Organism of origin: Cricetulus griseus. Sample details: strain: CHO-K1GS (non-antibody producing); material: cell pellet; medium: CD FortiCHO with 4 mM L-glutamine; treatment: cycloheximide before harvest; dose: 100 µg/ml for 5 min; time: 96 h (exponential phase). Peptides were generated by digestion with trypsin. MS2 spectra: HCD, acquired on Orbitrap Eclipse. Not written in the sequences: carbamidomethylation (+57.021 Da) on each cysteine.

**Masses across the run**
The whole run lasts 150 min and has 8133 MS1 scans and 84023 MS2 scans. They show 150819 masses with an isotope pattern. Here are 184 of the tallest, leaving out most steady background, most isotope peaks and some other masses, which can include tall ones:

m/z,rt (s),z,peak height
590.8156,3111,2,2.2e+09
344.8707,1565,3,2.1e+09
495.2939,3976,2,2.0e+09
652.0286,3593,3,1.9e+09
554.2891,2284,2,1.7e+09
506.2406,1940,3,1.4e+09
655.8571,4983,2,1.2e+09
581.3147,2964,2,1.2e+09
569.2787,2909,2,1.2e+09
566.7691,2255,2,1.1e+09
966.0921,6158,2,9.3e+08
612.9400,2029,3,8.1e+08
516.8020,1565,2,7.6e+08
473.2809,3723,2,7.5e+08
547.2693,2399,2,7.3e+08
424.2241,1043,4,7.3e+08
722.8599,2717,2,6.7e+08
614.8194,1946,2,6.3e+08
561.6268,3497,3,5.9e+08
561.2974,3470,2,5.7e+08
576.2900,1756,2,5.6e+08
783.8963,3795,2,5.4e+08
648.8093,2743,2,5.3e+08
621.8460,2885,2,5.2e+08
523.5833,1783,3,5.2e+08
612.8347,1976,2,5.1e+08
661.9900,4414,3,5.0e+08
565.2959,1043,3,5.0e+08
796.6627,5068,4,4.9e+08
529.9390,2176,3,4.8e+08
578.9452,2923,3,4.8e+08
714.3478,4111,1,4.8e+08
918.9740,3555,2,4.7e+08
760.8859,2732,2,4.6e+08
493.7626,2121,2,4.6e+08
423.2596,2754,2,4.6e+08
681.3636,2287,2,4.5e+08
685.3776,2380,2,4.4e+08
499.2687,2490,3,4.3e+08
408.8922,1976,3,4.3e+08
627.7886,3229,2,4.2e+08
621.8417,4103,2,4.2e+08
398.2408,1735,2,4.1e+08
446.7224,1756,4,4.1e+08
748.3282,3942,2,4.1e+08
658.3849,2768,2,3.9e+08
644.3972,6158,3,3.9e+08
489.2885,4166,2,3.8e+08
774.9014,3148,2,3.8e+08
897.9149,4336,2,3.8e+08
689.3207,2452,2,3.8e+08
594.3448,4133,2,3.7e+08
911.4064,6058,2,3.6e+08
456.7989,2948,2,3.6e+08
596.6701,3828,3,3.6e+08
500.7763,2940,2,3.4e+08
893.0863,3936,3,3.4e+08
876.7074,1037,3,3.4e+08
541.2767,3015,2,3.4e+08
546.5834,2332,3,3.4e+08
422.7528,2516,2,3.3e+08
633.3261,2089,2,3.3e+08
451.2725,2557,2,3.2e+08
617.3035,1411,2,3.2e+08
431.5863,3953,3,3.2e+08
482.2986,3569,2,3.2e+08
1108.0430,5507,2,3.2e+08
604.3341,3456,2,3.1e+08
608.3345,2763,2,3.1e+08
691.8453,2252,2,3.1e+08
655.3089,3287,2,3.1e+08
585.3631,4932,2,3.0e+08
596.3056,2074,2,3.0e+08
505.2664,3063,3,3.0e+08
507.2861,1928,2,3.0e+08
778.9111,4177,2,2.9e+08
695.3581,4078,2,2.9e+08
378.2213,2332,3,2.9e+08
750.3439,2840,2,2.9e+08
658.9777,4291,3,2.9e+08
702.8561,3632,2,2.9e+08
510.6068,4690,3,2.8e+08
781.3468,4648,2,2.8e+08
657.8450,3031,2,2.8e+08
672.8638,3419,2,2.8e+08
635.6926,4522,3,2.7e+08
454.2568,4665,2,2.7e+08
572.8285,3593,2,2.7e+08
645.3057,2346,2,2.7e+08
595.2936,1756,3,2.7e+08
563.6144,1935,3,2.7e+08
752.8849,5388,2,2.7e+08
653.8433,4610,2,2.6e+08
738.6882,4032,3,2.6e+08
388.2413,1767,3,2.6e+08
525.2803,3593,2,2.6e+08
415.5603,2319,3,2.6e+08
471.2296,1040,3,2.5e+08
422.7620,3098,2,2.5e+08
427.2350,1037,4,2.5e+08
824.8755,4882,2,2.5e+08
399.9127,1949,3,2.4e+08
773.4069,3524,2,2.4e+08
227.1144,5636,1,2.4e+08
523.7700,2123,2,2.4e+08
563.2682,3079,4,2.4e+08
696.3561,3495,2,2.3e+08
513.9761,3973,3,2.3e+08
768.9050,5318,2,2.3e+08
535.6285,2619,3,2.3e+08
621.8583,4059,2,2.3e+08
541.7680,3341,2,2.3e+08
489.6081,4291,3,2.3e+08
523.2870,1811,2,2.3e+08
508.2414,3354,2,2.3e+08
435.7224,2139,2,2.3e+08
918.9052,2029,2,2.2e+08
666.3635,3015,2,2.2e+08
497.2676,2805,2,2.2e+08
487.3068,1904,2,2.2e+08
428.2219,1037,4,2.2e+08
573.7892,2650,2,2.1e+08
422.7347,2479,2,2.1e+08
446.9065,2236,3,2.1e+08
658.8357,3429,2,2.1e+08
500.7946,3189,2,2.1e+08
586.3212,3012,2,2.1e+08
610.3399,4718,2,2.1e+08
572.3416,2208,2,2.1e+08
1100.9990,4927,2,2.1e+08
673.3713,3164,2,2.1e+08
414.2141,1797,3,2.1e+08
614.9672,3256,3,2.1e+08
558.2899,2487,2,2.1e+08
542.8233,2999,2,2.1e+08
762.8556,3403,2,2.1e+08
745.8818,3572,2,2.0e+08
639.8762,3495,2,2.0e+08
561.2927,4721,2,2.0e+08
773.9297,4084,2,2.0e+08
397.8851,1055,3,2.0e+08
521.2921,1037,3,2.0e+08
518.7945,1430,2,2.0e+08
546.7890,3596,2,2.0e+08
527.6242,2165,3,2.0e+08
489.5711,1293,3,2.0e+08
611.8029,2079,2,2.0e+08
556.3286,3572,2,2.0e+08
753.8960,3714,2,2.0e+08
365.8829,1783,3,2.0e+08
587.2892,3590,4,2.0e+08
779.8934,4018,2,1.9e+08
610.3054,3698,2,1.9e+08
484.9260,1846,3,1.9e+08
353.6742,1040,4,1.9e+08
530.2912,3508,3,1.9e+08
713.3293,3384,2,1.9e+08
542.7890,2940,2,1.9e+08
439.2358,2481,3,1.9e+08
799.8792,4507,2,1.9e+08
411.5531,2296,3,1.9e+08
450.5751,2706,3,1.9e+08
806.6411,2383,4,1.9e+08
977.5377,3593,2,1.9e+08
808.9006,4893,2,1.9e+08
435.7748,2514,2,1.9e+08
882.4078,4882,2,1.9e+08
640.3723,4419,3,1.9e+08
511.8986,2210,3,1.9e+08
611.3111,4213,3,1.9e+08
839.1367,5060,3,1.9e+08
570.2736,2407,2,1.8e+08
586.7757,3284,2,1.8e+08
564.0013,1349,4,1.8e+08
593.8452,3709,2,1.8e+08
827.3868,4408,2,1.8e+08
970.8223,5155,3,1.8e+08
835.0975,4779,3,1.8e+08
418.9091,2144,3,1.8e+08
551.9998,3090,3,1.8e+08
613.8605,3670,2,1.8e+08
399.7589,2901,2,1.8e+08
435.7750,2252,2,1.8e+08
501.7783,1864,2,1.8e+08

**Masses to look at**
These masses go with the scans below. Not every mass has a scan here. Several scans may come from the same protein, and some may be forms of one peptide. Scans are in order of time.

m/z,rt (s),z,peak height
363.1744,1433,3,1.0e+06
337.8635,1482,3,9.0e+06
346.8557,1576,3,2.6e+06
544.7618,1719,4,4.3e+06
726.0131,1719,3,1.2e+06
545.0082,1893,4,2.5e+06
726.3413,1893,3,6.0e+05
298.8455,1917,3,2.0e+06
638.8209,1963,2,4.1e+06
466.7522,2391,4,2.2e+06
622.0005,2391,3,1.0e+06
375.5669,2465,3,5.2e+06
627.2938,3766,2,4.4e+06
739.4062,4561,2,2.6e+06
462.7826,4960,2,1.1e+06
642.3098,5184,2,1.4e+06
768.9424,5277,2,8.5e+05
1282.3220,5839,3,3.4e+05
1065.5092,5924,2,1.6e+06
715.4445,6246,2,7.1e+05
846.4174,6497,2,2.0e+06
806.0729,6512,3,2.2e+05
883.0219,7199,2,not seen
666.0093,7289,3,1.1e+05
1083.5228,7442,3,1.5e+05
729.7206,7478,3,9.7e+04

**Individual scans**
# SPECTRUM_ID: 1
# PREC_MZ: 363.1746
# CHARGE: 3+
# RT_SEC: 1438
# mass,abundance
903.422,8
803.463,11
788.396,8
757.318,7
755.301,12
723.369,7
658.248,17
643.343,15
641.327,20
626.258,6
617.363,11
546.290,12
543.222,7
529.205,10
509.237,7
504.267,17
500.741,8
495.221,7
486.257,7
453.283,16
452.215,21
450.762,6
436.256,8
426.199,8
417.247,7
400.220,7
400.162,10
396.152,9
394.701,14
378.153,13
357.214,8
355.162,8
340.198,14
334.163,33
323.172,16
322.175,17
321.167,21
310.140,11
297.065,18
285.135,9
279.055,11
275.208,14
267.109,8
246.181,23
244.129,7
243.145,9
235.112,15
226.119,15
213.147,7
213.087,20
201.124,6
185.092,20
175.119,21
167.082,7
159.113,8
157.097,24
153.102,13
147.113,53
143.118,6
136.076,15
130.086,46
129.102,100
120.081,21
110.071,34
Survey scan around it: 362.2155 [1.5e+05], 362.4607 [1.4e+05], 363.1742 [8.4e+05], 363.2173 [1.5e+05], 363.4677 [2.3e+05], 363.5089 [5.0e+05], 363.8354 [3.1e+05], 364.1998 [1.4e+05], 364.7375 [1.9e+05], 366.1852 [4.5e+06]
Potential peptides:
- SPDFHEEVK (prob. 99%)
Source protein: Dedicator of cytokinesis 7 (Dock7, A0A8C2MF64)
Annotation:
147.113	y1
246.181	y2
504.267	y4
641.327	y5
321.167	y5²⁺
788.396	y6
394.701	y6²⁺
903.422	y7
452.215	y7²⁺
500.741	y8²⁺
334.163	y8³⁺
185.092	b2
129.102	y1-H2O
130.086	y1-NH3
357.214	y3-H2O
486.257	y4-H2O
167.082	b2-H2O
157.097	a2
396.152	int(HEE)
400.162	int(DFH)
495.221	int(HEEV)
529.205	int(DFHE)
543.222	int(FHEE)
626.258	int(PDFHE)
755.301	int(PDFHEE)
110.071	immonium H
120.081	immonium F
Probable co-eluting peptide: KNPLPPSVGVADKK (4+), giving b2 243.145, y2 275.208, b3 340.198, b4 453.283, y6 617.363, y8 803.463

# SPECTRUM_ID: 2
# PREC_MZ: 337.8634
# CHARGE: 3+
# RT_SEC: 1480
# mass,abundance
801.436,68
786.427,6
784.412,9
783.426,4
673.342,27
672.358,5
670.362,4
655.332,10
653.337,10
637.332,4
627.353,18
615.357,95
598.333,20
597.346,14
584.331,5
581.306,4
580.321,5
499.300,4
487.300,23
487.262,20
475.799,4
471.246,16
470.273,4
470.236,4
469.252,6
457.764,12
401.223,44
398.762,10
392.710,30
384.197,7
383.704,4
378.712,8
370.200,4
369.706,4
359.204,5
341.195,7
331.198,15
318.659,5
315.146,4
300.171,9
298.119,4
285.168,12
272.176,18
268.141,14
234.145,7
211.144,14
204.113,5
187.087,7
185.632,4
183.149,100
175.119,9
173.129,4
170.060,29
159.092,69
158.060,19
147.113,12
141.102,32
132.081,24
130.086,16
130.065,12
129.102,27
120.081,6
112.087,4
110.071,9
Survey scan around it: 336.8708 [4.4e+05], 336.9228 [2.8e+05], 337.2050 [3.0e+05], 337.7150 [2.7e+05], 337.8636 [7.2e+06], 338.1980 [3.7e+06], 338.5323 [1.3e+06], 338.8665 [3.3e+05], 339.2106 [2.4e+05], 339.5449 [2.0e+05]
Potential peptides: no reliable match

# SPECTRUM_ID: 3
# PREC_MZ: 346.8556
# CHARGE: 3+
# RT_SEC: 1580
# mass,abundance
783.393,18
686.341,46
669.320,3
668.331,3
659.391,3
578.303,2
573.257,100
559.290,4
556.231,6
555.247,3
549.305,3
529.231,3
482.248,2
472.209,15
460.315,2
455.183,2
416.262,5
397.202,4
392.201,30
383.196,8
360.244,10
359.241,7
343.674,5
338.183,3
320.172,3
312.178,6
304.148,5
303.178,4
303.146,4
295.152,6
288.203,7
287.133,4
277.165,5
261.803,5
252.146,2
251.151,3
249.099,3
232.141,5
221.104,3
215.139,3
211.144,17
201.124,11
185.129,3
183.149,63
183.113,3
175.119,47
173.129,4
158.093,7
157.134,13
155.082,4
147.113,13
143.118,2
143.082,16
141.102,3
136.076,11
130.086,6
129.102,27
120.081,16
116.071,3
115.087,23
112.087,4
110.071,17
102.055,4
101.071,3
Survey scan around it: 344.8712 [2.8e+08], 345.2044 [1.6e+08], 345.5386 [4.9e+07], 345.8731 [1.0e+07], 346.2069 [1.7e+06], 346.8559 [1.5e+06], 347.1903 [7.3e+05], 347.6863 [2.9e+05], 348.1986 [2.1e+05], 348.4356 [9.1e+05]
Potential peptides:
- AALPITCHR (prob. 99%)
Source protein: Dedicator of cytokinesis 7 (Dock7, A0A8C2MF64)
Annotation:
175.119	y1
312.178	y2
472.209	y3
573.257	y4
287.133	y4²⁺
686.341	y5
343.674	y5²⁺
783.393	y6
392.201	y6²⁺
261.803	y6³⁺
143.082	b2
158.093	y1-NH3
295.152	y2-NH3
455.183	y3-NH3
555.247	y4-H2O
556.231	y4-NH3
668.331	y5-H2O
669.320	y5-NH3
383.196	y6-H2O²⁺
115.087	a2
157.134	int(AL-CO)
183.149	int(LP-CO)
185.129	int(AL)
211.144	int(LP)
215.139	int(IT)
110.071	immonium H
112.087	immonium R-NH3

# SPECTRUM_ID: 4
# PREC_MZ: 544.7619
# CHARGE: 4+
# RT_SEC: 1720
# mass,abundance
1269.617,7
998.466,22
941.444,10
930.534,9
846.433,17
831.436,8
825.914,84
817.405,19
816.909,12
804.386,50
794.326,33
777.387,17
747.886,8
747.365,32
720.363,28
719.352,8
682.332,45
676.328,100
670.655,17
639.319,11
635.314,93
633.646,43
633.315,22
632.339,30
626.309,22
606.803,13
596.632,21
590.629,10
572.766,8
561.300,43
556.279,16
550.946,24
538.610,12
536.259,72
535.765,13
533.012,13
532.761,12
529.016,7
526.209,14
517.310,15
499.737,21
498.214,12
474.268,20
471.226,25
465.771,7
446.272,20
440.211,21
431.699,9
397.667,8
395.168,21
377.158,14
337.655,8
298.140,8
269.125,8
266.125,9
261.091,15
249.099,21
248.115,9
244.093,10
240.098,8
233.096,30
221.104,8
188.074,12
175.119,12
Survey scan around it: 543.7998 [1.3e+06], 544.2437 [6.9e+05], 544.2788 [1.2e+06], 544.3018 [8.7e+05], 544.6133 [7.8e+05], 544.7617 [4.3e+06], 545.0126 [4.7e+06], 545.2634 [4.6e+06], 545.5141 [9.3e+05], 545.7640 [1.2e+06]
Potential peptides:
- MEQHPNGIGTLGHQDSPTTR (prob. 99%)
Source protein: tRNA (uracil-5-)-methyltransferase homolog A (Trmt2a, G3HEQ2)
Annotation:
175.119	y1
474.268	y4
561.300	y5
676.328	y6
804.386	y7
941.444	y8
471.226	y8²⁺
998.466	y9
499.737	y9²⁺
556.279	y10²⁺
606.803	y11²⁺
1269.617	y12
635.314	y12²⁺
720.363	y14²⁺
777.387	y15²⁺
825.914	y16²⁺
550.946	y16³⁺
596.632	y17³⁺
639.319	y18³⁺
682.332	y19³⁺
261.091	b2
526.209	b4
794.326	b7
397.667	b7²⁺
626.309	y12-H2O²⁺
816.909	y16-H2O²⁺
817.405	y16-NH3²⁺
233.096	a2
498.214	a4
244.093	int(QD)
266.125	int(QH)
269.125	int(PNG)
377.158	int(EQH-H2O)
395.168	int(EQH)

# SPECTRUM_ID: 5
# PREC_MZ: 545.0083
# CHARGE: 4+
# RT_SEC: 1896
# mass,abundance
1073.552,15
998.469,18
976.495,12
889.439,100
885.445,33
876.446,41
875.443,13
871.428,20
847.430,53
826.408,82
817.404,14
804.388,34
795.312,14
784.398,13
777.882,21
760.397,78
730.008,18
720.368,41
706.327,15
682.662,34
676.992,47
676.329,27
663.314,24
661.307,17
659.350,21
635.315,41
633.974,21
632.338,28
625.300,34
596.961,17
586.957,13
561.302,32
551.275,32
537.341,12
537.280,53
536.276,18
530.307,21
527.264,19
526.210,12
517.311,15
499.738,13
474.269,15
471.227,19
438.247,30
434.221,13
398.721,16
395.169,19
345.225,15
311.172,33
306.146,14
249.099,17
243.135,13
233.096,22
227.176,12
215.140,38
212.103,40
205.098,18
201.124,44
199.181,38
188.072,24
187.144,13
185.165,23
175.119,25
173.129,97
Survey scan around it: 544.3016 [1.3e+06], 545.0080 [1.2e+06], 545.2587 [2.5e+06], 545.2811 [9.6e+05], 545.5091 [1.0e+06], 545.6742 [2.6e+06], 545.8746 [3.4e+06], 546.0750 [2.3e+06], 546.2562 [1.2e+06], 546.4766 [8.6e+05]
Compared with scan 4, the neutral mass is about 0.99 Da heavier. Recurring here: that scan's y5, y6, y7, y8²⁺, y9, y9²⁺, y12²⁺ and y14²⁺. Moved by the same mass, divided by the ion's charge: that scan's b7 to 795.312, y15²⁺ to 777.882, y16²⁺ to 826.408, y16³⁺ to 551.275, y17³⁺ to 596.961.
Potential peptides:
- MEQHPN[Deamidated]GIGTLGHQDSPTTR (prob. 98%)
Source protein: tRNA (uracil-5-)-methyltransferase homolog A (Trmt2a, G3HEQ2)
Annotation:
175.119	y1
474.269	y4
561.302	y5
676.329	y6
804.388	y7
471.227	y8²⁺
998.469	y9
499.738	y9²⁺
635.315	y12²⁺
720.368	y14²⁺
777.882	y15²⁺
826.408	y16²⁺
551.275	y16³⁺
596.961	y17³⁺
682.662	y19³⁺
526.210	b4
795.312	b7
817.404	y16-H2O²⁺
233.096	a2
395.169	int(EQH)

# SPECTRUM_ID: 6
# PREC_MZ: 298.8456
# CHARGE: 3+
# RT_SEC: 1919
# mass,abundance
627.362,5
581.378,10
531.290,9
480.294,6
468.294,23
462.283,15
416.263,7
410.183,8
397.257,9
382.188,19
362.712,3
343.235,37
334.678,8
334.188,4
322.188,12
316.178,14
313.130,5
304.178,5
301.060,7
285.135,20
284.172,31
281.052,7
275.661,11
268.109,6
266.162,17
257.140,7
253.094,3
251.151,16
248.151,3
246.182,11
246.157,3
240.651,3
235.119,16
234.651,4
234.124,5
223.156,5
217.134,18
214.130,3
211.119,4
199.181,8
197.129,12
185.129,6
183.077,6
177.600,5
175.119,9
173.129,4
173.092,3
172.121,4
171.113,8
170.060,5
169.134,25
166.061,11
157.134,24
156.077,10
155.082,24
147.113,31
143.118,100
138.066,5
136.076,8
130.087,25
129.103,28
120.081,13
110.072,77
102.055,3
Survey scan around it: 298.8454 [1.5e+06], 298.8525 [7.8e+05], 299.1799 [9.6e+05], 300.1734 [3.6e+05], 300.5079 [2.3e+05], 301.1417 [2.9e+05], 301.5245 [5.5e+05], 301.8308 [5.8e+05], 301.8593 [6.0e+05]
Potential peptides:
- GIPFHPVK (prob. 99%)
Source protein: tRNA (uracil-5-)-methyltransferase homolog A (Trmt2a, G3HEQ2)
Annotation:
147.113	y1
246.182	y2
343.235	y3
172.121	y3²⁺
480.294	y4
240.651	y4²⁺
627.362	y5
362.712	y6²⁺
171.113	b2
129.103	y1-H2O
130.087	y1-NH3
462.283	y4-H2O
143.118	a2
334.188	int(HPV)
382.188	int(PFH)
110.072	immonium H
120.081	immonium F

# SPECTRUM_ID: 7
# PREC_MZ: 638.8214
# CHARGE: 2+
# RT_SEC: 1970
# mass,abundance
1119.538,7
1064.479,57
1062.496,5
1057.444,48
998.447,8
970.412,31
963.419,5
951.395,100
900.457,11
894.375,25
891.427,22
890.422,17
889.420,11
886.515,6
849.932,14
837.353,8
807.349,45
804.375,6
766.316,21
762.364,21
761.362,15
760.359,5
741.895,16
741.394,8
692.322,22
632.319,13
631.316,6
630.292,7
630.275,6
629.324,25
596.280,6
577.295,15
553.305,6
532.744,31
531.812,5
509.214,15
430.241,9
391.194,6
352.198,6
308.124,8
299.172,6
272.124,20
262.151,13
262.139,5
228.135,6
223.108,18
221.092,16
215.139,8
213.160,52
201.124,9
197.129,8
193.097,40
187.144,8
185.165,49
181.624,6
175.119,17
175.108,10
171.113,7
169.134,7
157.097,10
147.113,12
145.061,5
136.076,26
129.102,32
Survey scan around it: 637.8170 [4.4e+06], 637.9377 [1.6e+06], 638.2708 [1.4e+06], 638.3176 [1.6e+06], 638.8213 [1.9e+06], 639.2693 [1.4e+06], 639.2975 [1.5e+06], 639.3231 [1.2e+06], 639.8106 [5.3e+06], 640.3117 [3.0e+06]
Potential peptides:
- LVIGGAQESCSR (prob. 99%)
Source protein: RNA helicase (H671_1g3327, A0A061II28)
Annotation:
175.119	y1
262.151	y2
509.214	y4
766.316	y6
837.353	y7
894.375	y8
951.395	y9
1064.479	y10
532.744	y10²⁺
213.160	b2
185.165	a2
228.135	int(IGG)
299.172	int(IGGA)

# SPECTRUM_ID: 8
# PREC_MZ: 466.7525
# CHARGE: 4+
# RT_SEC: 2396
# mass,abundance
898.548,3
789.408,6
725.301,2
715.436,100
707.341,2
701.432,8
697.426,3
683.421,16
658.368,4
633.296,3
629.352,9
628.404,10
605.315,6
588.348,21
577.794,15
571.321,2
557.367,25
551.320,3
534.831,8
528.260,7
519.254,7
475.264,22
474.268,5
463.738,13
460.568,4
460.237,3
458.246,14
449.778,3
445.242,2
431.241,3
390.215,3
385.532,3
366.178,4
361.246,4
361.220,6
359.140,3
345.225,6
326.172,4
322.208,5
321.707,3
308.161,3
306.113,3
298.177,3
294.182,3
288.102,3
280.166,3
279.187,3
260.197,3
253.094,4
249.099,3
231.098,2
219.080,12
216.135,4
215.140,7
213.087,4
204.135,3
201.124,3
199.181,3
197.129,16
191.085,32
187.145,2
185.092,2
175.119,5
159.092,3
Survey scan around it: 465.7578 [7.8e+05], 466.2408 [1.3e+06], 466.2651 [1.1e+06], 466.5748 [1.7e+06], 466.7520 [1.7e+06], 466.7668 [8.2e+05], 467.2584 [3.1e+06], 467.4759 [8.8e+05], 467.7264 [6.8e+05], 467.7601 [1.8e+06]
Potential peptides:
- WHSQEGAGISKPLQGLR (prob. 90%)
Source protein: Tumor necrosis factor (ligand) superfamily, member 9 (Tnfsf9, G3HCL3)
Annotation:
175.119	y1
345.225	y3
683.421	y6
898.548	y8
449.778	y8²⁺
534.831	y10²⁺
725.301	b6
159.092	immonium W
Probable co-eluting peptide: SMSAPVTLK (2+), giving b2 219.080, y2 260.197, b3 306.113, y3 361.246, y5 557.367, y6 628.404, y7 715.436

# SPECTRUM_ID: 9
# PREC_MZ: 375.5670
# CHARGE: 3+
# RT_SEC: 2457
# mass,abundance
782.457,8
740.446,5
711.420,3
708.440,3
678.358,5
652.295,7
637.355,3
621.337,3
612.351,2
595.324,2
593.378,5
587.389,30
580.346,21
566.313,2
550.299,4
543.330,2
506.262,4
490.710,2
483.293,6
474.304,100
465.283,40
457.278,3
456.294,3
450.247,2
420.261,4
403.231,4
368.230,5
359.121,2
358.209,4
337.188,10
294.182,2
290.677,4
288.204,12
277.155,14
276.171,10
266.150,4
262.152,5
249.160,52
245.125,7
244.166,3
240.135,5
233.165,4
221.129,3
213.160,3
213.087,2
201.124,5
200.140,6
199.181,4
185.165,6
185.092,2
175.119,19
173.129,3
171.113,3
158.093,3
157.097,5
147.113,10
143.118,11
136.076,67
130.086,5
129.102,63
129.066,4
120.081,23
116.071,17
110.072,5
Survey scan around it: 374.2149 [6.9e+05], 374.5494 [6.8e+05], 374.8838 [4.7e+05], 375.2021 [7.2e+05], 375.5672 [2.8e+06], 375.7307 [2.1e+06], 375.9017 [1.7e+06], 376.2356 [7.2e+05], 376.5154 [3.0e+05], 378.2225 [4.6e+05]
Potential peptides:
- VGLFKPPAAKP (prob. 99%)
Source protein: Transmembrane protein C20orf108-like (I79_007853, G3HBL9)
Annotation:
116.071	y1
244.166	y2
483.293	y5
580.346	y6
290.677	y6²⁺
708.440	y7
157.097	b2
368.230	y4-H2O
129.102	a2
240.135	int(PAA)
266.150	int(PPA)
337.188	int(PPAA)
465.283	int(PPAAK)
120.081	immonium F

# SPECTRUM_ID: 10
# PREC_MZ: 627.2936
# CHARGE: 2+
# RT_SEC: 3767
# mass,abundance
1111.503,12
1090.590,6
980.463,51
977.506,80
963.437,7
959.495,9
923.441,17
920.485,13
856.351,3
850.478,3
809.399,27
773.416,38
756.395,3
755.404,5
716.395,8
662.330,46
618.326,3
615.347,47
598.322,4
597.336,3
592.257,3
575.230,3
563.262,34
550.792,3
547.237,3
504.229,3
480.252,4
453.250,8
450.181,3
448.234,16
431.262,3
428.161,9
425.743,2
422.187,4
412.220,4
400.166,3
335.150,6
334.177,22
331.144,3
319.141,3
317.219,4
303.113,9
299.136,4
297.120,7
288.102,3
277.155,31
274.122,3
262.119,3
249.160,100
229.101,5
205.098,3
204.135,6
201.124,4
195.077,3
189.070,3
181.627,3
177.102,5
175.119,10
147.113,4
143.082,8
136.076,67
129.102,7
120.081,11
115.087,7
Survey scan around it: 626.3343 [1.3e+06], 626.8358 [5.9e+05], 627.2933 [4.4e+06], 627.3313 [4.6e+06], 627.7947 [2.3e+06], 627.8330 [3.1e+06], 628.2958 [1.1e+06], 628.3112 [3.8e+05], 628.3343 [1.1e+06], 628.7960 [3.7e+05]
Potential peptides:
- AAMGNFVDLCR (prob. 99%)
Source protein: tRNA (uracil-5-)-methyltransferase homolog A (Trmt2a, G3HEQ2)
Annotation:
175.119	y1
335.150	y2
448.234	y3
563.262	y4
662.330	y5
809.399	y6
923.441	y7
980.463	y8
1111.503	y9
143.082	b2
274.122	b3
331.144	b4
592.257	b6
963.437	y8-NH3
428.161	b5-NH3
575.230	b6-NH3
115.087	a2
303.113	int(MGN)
319.141	int(GNF)
450.181	int(MGNF)
120.081	immonium F
Probable co-eluting peptide: YLGFGTPSNLGK (2+), giving y1 147.113, y2 204.135, b2 277.155, y3 317.219, b3 334.177, y4 431.262, y6 615.347, y7 716.395, y8 773.416, y9 920.485, y10 977.506, y11 1090.590

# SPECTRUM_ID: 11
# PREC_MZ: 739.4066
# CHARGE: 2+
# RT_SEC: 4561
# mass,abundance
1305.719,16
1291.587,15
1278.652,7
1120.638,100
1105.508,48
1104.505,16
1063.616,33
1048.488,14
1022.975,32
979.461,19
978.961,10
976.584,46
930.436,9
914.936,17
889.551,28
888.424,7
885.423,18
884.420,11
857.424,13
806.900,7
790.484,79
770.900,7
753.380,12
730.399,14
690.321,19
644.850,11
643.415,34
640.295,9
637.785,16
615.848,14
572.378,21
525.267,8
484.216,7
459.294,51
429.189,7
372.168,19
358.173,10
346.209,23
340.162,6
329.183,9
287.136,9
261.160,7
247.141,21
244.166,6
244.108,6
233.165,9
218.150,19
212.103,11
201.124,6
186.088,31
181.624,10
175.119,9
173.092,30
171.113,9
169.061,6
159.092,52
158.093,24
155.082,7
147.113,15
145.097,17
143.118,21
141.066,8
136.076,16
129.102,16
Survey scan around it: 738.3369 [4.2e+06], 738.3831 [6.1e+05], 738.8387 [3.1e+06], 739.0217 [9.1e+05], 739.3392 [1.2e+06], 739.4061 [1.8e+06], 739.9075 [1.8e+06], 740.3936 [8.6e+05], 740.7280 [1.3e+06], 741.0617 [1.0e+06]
Potential peptides:
- ATGQGSSVFAILQAK (prob. 99%)
Source protein: Tumor necrosis factor (ligand) superfamily, member 9 (Tnfsf9, G3HCL3)
Annotation:
147.113	y1
218.150	y2
346.209	y3
459.294	y4
572.378	y5
643.415	y6
790.484	y7
889.551	y8
976.584	y9
1063.616	y10
1120.638	y11
1305.719	y13
173.092	b2
358.173	b4
129.102	y1-H2O
201.124	y2-NH3
329.183	y3-NH3
615.848	y12-H2O²⁺
644.850	y13-NH3²⁺
155.082	b2-H2O
212.103	b3-H2O
340.162	b4-H2O
484.216	b6-H2O
888.424	b10-H2O
145.097	a2
730.399	parent-H2O²⁺
287.136	int(TGQ)
Probable co-eluting peptide: NAWGYMLDNYTK (2+), giving b2 186.088, b3 372.168, b4 429.189, y4 525.267, y5 640.295, y6 753.380, y7 884.420, y9 1104.505

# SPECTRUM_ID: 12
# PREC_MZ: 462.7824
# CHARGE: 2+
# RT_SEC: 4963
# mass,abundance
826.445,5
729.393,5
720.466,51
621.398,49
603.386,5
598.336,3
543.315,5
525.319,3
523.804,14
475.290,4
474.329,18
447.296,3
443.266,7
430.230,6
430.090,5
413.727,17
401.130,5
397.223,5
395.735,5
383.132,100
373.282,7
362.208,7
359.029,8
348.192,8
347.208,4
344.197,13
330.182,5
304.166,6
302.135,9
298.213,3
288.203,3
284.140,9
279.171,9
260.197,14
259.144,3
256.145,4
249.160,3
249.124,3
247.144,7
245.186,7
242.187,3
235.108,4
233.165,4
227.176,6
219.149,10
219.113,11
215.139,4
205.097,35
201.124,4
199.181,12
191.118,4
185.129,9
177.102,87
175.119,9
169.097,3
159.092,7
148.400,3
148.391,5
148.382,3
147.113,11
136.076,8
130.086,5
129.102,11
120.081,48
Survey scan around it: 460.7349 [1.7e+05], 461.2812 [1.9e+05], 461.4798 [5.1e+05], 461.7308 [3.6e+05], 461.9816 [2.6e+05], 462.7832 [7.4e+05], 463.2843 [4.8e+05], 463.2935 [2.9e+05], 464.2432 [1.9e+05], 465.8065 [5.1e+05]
Potential peptides:
- GFVFTLIK (prob. 99%)
Source protein: Dedicator of cytokinesis 7 (Dock7, A0A8C2MF64)
Annotation:
147.113	y1
260.197	y2
373.282	y3
474.329	y4
621.398	y5
720.466	y6
205.097	b2
304.166	b3
129.102	y1-H2O
130.086	y1-NH3
242.187	y2-H2O
603.386	y5-H2O
177.102	a2
199.181	int(LI-CO)
215.139	int(TL)
219.149	int(FV-CO)
227.176	int(LI)
247.144	int(FV)
249.124	int(FT)
330.182	int(VFT-H2O)
344.197	int(FTL-H2O)
348.192	int(VFT)
362.208	int(FTL)
475.290	int(FTLI)
120.081	immonium F

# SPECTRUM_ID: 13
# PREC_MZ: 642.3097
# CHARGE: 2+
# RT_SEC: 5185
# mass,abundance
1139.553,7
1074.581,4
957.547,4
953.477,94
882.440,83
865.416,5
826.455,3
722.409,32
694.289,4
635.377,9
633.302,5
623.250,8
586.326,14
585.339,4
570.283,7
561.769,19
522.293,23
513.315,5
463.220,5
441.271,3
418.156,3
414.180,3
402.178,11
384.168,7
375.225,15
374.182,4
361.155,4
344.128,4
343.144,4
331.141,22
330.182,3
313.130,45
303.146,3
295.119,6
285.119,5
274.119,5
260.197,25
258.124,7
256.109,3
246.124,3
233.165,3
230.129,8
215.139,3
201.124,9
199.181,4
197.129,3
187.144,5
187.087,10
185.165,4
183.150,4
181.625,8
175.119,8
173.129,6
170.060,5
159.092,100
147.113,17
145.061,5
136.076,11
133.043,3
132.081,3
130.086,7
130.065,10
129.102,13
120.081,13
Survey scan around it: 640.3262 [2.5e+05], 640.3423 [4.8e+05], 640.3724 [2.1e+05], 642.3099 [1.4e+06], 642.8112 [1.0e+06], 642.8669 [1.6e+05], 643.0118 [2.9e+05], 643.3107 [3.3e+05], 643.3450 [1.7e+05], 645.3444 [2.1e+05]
Potential peptides:
- GSWACSIFDLK (prob. 99%)
Source protein: Dedicator of cytokinesis 7 (Dock7, A0A8C2MF64)
Annotation:
147.113	y1
260.197	y2
375.225	y3
522.293	y4
635.377	y5
722.409	y6
882.440	y7
953.477	y8
1139.553	y9
570.283	y9²⁺
145.061	b2
331.141	b3
402.178	b4
129.102	y1-H2O
130.086	y1-NH3
865.416	y7-NH3
561.769	y9-NH3²⁺
313.130	b3-H2O
384.168	b4-H2O
303.146	a3
374.182	a4
633.302	parent-H2O²⁺
173.129	int(SI-CO)
201.124	int(SI)
230.129	int(WA-CO)
246.124	int(SW-CO)
256.109	int(SW-H2O)
258.124	int(WA)
274.119	int(SW)
343.144	int(CSI-H2O)
361.155	int(CSI)
418.156	int(WAC)
463.220	int(SIFD)
120.081	immonium F
133.043	immonium C(cam)
159.092	immonium W

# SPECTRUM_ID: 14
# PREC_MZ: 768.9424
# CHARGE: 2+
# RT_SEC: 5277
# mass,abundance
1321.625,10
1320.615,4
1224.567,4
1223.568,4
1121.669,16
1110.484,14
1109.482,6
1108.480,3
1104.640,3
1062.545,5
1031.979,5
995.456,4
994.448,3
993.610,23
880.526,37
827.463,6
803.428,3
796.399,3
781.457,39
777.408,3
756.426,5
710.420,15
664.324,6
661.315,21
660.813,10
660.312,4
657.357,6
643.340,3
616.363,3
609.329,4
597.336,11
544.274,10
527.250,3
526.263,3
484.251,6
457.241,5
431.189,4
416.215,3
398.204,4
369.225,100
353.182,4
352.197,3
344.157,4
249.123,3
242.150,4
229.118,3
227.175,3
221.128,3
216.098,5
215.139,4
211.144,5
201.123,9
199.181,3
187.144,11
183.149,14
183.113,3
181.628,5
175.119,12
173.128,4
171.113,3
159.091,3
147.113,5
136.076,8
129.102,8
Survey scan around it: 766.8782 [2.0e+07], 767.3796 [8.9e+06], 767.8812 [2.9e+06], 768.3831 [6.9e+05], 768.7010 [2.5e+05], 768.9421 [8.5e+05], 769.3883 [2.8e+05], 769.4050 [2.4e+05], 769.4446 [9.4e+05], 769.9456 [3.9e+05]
Potential peptides:
- LSSQQLVAILDPPR (prob. 99%)
Source protein: tRNA (uracil-5-)-methyltransferase homolog A (Trmt2a, G3HEQ2)
Annotation:
175.119	y1
369.225	y3
484.251	y4
597.336	y5
710.420	y6
781.457	y7
880.526	y8
993.610	y9
1121.669	y10
201.123	b2
416.215	b4
544.274	b5
657.357	b6
756.426	b7
827.463	b8
352.197	y3-NH3
1104.640	y10-NH3
616.363	y11-H2O²⁺
183.113	b2-H2O
398.204	b4-H2O
526.263	b5-H2O
527.250	b5-NH3
173.128	a2
171.113	int(VA)
199.181	int(IL-CO)
216.098	int(SQ)
227.175	int(IL)
229.118	int(LD)
242.150	int(QL)
344.157	int(SQQ)
431.189	int(SSQQ)
457.241	int(SQQL)

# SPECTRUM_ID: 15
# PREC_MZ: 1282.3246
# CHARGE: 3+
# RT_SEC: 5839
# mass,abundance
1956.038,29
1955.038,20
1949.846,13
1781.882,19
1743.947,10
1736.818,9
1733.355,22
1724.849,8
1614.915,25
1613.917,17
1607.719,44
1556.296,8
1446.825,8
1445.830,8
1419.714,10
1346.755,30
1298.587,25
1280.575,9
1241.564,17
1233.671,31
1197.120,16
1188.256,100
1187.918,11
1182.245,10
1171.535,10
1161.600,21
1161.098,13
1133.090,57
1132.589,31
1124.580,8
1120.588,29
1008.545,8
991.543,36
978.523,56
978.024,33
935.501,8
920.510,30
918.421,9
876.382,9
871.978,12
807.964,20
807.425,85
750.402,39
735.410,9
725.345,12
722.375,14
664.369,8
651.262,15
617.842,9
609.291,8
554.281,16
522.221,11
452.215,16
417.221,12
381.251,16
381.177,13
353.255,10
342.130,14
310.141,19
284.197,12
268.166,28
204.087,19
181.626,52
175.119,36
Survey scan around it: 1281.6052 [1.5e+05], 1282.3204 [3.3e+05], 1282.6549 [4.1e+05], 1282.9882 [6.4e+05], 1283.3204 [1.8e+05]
Potential peptides:
- LGLPPGEASSVSGTAEAGPPDPDEPAVLLEAIGPVHQNR (prob. 99%)
Source protein: RNA helicase (H671_1g3327, A0A061II28)
Annotation:
175.119	y1
417.221	y3
554.281	y4
750.402	y6
807.425	y7
920.510	y8
991.543	y9
1120.588	y10
1233.671	y11
1346.755	y12
1445.830	y13
1613.917	y15
871.978	y16²⁺
1955.038	y18
978.024	y18²⁺
1132.589	y21²⁺
1161.098	y22²⁺
1187.918	y36³⁺
284.197	b3
381.251	b4
664.369	b7
735.410	b8
1008.545	b11
353.255	a4
268.166	int(GLP)
310.141	int(PPD)
342.130	int(PDE)
381.177	int(PPGE)
452.215	int(PPGEA)
522.221	int(PPDPD)
609.291	int(PDEPAV)
651.262	int(PPDPDE)
978.523	y18²⁺ isotope
1133.090	y21²⁺ isotope
1161.600	y22²⁺ isotope
1446.825	y13 isotope
1614.915	y15 isotope
1956.038	y18 isotope

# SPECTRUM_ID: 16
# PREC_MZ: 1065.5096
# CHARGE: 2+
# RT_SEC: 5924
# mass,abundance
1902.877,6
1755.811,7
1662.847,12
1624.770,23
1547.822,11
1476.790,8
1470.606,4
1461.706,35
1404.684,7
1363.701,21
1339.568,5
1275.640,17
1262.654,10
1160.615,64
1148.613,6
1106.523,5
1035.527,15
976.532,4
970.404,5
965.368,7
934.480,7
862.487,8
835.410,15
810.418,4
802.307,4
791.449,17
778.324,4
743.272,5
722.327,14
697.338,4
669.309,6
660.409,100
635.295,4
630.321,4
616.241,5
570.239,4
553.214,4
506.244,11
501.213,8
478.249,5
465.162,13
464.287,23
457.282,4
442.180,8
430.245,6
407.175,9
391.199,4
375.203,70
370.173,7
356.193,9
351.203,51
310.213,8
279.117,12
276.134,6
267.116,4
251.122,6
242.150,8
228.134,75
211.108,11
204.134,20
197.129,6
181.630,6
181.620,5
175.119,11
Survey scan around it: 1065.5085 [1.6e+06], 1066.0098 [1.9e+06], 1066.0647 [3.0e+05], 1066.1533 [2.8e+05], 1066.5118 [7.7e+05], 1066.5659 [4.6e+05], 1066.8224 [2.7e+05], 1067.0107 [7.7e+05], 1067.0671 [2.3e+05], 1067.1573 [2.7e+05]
Potential peptides:
- VQFMYGEDPSNAMPVIFGK (prob. 99%)
Source protein: Dedicator of cytokinesis 7 (Dock7, A0A8C2MF64)
Annotation:
204.134	y2
351.203	y3
464.287	y4
660.409	y6
791.449	y7
862.487	y8
976.532	y9
1160.615	y11
1275.640	y12
1404.684	y13
1461.706	y14
1624.770	y15
1755.811	y16
1902.877	y17
228.134	b2
375.203	b3
506.244	b4
669.309	b5
970.404	b8
1339.568	b12
1470.606	b13
211.108	b2-NH3
478.249	a4
197.129	int(PV)
251.122	int(FM-CO)
276.134	int(QF)
279.117	int(FM)
310.213	int(PVI)
370.173	int(PSNA)
407.175	int(QFM)
442.180	int(FMY)
457.282	int(PVIF)
465.162	int(YGED)
501.213	int(PSNAM)
570.239	int(QFMY)
Probable co-eluting peptide: LQNLDALTNLTVLSMQSNR (2+), giving y1 175.119, b2 242.150, b3 356.193, y5 635.295, y6 722.327, y7 835.410, y8 934.480, y9 1035.527, y10 1148.613, y11 1262.654, y12 1363.701, y13 1476.790, y14 1547.822, y15 1662.847

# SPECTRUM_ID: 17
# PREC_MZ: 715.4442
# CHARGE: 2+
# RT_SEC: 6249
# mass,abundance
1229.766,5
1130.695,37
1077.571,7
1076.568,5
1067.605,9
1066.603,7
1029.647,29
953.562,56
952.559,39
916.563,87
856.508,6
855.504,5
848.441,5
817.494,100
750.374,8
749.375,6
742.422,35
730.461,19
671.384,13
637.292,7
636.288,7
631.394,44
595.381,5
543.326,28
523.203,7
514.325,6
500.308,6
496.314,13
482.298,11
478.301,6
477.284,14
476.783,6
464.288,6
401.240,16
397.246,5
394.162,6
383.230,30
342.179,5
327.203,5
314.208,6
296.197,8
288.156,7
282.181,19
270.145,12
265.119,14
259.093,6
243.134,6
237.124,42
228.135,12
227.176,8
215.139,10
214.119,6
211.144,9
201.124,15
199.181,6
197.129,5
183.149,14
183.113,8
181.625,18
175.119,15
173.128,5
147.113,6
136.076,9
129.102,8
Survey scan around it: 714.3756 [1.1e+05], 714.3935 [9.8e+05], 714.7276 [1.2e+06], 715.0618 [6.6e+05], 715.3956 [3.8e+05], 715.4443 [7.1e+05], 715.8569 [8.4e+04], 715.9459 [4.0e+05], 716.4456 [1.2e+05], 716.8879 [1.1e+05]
Potential peptides:
- ISVTLVSVPFLVR (prob. 99%)
Source protein: Transmembrane protein C20orf108-like (I79_007853, G3HBL9)
Annotation:
175.119	y1
631.394	y5
730.461	y6
817.494	y7
916.563	y8
1029.647	y9
1130.695	y10
1229.766	y11
201.124	b2
401.240	b4
514.325	b5
183.113	b2-H2O
282.181	b3-H2O
383.230	b4-H2O
496.314	b5-H2O
595.381	b6-H2O
173.128	a2
197.129	int(VP)
215.139	int(TL)
270.145	int(SVT-H2O)
288.156	int(SVT)
296.197	int(VTL-H2O)
314.208	int(VTL)
Probable co-eluting peptide: TYEELLVNLNPIAQPLASR (3+), giving b2 265.119, b3 394.162, b4 523.203, y5 543.326, b5 636.288, y6 671.384, y7 742.422, b6 749.375, b7 848.441, y8 855.504, y9 952.559, y10 1066.603

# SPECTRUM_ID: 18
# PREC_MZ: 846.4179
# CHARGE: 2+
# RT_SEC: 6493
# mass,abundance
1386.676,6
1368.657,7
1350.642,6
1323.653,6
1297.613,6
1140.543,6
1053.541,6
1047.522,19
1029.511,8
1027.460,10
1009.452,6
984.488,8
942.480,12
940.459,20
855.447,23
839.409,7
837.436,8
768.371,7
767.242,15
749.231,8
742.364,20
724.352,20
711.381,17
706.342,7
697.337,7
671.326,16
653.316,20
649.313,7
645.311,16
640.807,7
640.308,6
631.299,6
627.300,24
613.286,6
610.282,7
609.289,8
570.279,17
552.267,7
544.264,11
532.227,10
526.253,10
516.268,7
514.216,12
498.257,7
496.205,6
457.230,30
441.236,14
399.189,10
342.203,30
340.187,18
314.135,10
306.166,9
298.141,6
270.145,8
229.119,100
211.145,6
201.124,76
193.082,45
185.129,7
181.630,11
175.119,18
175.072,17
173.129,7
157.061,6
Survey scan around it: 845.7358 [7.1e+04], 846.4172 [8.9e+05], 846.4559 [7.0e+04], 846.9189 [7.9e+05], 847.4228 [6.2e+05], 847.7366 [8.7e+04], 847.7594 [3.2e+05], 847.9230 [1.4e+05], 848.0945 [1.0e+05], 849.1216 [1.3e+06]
Potential peptides:
- DLLDSTPLETETALSS (prob. 99%)
Source protein: tRNA (uracil-5-)-methyltransferase homolog A (Trmt2a, G3HEQ2)
Annotation:
193.082	y2
306.166	y3
1047.522	y10
1350.642	y13
229.119	b2
342.203	b3
457.230	b4
544.264	b5
645.311	b6
742.364	b7
855.447	b8
984.488	b9
1386.676	b13
175.072	y2-H2O
1029.511	y10-H2O
526.253	b5-H2O
627.300	b6-H2O
724.352	b7-H2O
837.436	b8-H2O
1297.613	b12-H2O
1368.657	b13-H2O
201.124	a2
516.268	a5
185.129	int(AL)
211.145	int(PL)
340.187	int(PLE)
441.236	int(TPLE)
570.279	int(PLETE)
671.326	int(PLETET)
Probable co-eluting peptide: ERQPTVPESLADYITAAYVEMR (3+), giving y1 175.119, y5 697.337, b6 711.381, y6 768.371, y7 839.409, y8 940.459, y9 1053.541, b12 1323.653

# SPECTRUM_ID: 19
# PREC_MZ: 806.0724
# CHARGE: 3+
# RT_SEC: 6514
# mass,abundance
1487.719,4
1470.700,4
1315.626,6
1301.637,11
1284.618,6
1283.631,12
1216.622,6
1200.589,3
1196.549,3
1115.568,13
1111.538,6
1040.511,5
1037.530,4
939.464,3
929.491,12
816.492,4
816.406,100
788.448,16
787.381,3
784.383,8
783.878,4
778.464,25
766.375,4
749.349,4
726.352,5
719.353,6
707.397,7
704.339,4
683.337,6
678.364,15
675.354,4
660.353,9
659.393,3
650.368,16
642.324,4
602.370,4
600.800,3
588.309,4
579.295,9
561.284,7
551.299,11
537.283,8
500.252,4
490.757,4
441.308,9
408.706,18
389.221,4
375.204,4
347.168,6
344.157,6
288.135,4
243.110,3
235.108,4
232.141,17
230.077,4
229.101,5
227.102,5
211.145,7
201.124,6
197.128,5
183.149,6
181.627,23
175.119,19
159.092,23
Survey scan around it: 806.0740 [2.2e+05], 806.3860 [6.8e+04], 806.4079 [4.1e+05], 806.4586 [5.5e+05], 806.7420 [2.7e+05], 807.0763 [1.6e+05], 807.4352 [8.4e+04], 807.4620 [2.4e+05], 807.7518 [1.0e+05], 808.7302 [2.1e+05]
Potential peptides:
- QNTPLETPVGYTWIPMLQN[Deamidated]GR (prob. 99%)
Source protein: Dedicator of cytokinesis 7 (Dock7, A0A8C2MF64)
Annotation:
175.119	y1
232.141	y2
347.168	y3
588.309	y5
719.353	y6
816.406	y7
408.706	y7²⁺
929.491	y8
1115.568	y9
1216.622	y10
243.110	b2
344.157	b3
683.337	b6
784.383	b7
1037.530	b10
1200.589	b11
1301.637	b12
1487.719	b13
766.375	b7-H2O
1283.631	b12-H2O
1284.618	b12-NH3
1470.700	b13-NH3
183.149	int(PL-CO)
197.128	int(PV)
211.145	int(PL)
229.101	int(PM)
288.135	int(TW)
704.339	int(PVGYTW)
159.092	immonium W

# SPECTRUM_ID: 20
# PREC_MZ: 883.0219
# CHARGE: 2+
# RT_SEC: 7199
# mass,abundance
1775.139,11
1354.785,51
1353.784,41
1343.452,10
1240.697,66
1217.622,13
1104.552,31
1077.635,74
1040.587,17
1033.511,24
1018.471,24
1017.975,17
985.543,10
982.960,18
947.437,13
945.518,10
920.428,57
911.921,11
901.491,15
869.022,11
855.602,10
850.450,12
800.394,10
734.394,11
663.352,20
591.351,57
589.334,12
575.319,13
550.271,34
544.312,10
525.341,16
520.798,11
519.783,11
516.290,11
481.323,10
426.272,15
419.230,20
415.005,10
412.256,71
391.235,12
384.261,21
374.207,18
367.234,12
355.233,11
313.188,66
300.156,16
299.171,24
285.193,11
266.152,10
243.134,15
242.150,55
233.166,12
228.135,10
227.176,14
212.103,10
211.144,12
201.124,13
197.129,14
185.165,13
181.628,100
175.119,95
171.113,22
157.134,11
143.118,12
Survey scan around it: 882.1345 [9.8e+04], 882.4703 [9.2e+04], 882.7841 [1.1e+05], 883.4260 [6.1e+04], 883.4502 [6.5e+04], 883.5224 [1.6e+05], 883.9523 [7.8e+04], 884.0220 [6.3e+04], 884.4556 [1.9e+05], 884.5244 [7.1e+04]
Potential peptides:
- GLAAVIYPYLLPFISK (prob. 90%)
Source protein: E3 ubiquitin-protein ligase listerin (Ltn1, A0A8C2MX58)
Annotation:
591.351	y5
1077.635	y9
1240.697	y10
1353.784	y11
171.113	b2
242.150	b3
313.188	b4
412.256	b5
525.341	b6
143.118	a2
285.193	a4
384.261	a5
355.233	int(LAAV)
374.207	int(IYP)
1354.785	y11 isotope

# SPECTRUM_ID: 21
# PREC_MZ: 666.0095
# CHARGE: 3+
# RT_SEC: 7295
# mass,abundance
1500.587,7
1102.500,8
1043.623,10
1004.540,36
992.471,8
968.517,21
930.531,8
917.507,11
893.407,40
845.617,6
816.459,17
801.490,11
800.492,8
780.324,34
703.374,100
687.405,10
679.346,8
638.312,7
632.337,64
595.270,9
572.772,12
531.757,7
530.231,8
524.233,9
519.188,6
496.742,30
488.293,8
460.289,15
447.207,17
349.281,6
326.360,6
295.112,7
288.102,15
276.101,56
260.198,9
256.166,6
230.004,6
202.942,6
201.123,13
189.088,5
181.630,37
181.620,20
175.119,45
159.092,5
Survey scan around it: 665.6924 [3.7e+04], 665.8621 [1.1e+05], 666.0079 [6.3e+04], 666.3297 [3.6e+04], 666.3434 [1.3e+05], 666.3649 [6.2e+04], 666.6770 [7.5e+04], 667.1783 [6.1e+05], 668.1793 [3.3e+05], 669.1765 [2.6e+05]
Potential peptides:
- FM[Oxidation]DDIAALVSTIAGDVVSR (prob. 99%)
Source protein: Dedicator of cytokinesis 7 (Dock7, A0A8C2MF64)
Annotation:
175.119	y1
460.289	y4
632.337	y6
703.374	y7
816.459	y8
917.507	y9
1004.540	y10
295.112	b2
780.324	b7
893.407	b8
992.471	b9
189.088	int(ST)
256.166	int(IAA)

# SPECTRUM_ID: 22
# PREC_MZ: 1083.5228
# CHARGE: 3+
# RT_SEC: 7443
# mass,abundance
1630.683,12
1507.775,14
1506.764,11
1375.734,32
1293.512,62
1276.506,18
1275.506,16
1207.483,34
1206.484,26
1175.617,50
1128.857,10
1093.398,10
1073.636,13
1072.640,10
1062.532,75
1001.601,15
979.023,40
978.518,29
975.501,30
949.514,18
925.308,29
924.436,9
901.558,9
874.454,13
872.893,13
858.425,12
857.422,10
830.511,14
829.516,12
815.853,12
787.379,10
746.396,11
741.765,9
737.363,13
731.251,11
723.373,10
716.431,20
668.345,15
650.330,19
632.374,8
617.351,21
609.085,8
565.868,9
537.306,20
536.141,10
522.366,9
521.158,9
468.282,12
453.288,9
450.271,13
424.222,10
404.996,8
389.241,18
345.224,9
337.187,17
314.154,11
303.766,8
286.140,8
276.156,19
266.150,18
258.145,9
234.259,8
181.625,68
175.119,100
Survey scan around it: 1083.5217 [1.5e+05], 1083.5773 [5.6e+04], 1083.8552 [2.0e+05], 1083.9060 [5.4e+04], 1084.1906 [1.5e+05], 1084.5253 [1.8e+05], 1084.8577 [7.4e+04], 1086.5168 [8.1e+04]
Potential peptides:
- SYGDEEEDPALSPPAALMSLLSTQEDLLEK (prob. 90%)
Source protein: E3 ubiquitin-protein ligase listerin (Ltn1, A0A8C2MX58)
Annotation:
276.156	y2
389.241	y3
617.351	y5
746.396	y6
874.454	y7
975.501	y8
1062.532	y9
1175.617	y10
1375.734	y12
1506.764	y13
978.518	y18²⁺
925.308	b8
1093.398	b10
1206.484	b11
1293.512	b12
258.145	y2-H2O
857.422	y7-NH3
1275.506	b12-H2O
266.150	int(PPA)
337.187	int(PPAA)
450.271	int(PPAAL)
979.023	y18²⁺ isotope
1207.483	b11 isotope
1276.506	b12-H2O isotope
1507.775	y13 isotope
Probable co-eluting peptide: SGDAPLTVNELGTAYVSATTGAVATALGLNALTK (3+), giving y7 716.431, y8 829.516, y10 1001.601, y11 1072.640

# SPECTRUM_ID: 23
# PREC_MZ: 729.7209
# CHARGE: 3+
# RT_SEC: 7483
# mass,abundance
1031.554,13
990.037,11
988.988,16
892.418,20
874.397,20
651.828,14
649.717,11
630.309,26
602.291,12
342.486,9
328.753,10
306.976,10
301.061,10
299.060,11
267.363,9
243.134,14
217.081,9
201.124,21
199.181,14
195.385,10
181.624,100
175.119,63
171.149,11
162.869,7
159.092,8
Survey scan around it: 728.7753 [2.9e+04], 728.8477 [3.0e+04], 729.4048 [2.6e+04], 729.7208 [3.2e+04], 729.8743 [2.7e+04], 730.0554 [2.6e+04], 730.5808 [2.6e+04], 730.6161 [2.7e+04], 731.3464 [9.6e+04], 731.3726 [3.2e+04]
Potential peptides: not identified

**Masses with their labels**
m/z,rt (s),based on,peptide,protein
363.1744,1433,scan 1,SPDFHEEVK,Dock7
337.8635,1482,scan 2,not assigned,-
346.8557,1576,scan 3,AALPITCHR,Dock7
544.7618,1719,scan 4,MEQHPNGIGTLGHQDSPTTR,Trmt2a
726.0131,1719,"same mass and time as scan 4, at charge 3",MEQHPNGIGTLGHQDSPTTR,Trmt2a
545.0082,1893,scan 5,MEQHPN[Deamidated]GIGTLGHQDSPTTR,Trmt2a
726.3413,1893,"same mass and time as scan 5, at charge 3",MEQHPN[Deamidated]GIGTLGHQDSPTTR,Trmt2a
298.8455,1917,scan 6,GIPFHPVK,Trmt2a
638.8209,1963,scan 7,LVIGGAQESCSR,RNA helicase (A0A061II28)
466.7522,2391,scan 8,WHSQEGAGISKPLQGLR,Tnfsf9
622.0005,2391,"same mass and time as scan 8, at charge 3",WHSQEGAGISKPLQGLR,Tnfsf9
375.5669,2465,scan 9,VGLFKPPAAKP,Transmembrane protein C20orf108-like (G3HBL9)
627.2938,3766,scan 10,AAMGNFVDLCR,Trmt2a
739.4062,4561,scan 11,ATGQGSSVFAILQAK,Tnfsf9
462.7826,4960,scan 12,GFVFTLIK,Dock7
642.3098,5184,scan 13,GSWACSIFDLK,Dock7
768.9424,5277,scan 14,LSSQQLVAILDPPR,Trmt2a
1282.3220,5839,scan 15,LGLPPGEASSVSGTAEAGPPDPDEPAVLLEAIGPVHQNR,RNA helicase (A0A061II28)
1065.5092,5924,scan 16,VQFMYGEDPSNAMPVIFGK,Dock7
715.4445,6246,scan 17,ISVTLVSVPFLVR,Transmembrane protein C20orf108-like (G3HBL9)
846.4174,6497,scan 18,DLLDSTPLETETALSS,Trmt2a
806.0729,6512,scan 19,QNTPLETPVGYTWIPMLQN[Deamidated]GR,Dock7
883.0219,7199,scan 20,GLAAVIYPYLLPFISK,Ltn1
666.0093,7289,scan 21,FM[Oxidation]DDIAALVSTIAGDVVSR,Dock7
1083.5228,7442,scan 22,SYGDEEEDPALSPPAALMSLLSTQEDLLEK,Ltn1
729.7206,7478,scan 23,not assigned,-

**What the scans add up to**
- Scans 1, 3, 12, 13, 16, 19 and 21: 7 peptides of Dedicator of cytokinesis 7 (Dock7, A0A8C2MF64). These scans cover residues 189-199, 587-605, 625-633, 659-679, 1040-1058, 1087-1094 and 2109-2117 of its 2130 residues.
- Scans 4, 5, 6, 10, 14 and 18: 5 peptides of tRNA (uracil-5-)-methyltransferase homolog A (Trmt2a, G3HEQ2). These scans cover residues 501-514, 543-553, 561-568 and 590-625 of its 625 residues.
- Scans 7 and 15: 2 peptides of RNA helicase (H671_1g3327, A0A061II28). These scans cover residues 51-89 and 153-164 of its 1169 residues.
- Scans 8 and 11: 2 peptides of Tumor necrosis factor (ligand) superfamily, member 9 (Tnfsf9, G3HCL3). These scans cover residues 132-146 and 159-175 of its 307 residues.
- Scans 9 and 17: 2 peptides of Transmembrane protein C20orf108-like (I79_007853, G3HBL9). These scans cover residues 144-156 and 161-171 of its 171 residues.
- Scans 20 and 22: 2 peptides of E3 ubiquitin-protein ligase listerin (Ltn1, A0A8C2MX58). These scans cover residues 385-400 and 1454-1483 of its 1798 residues.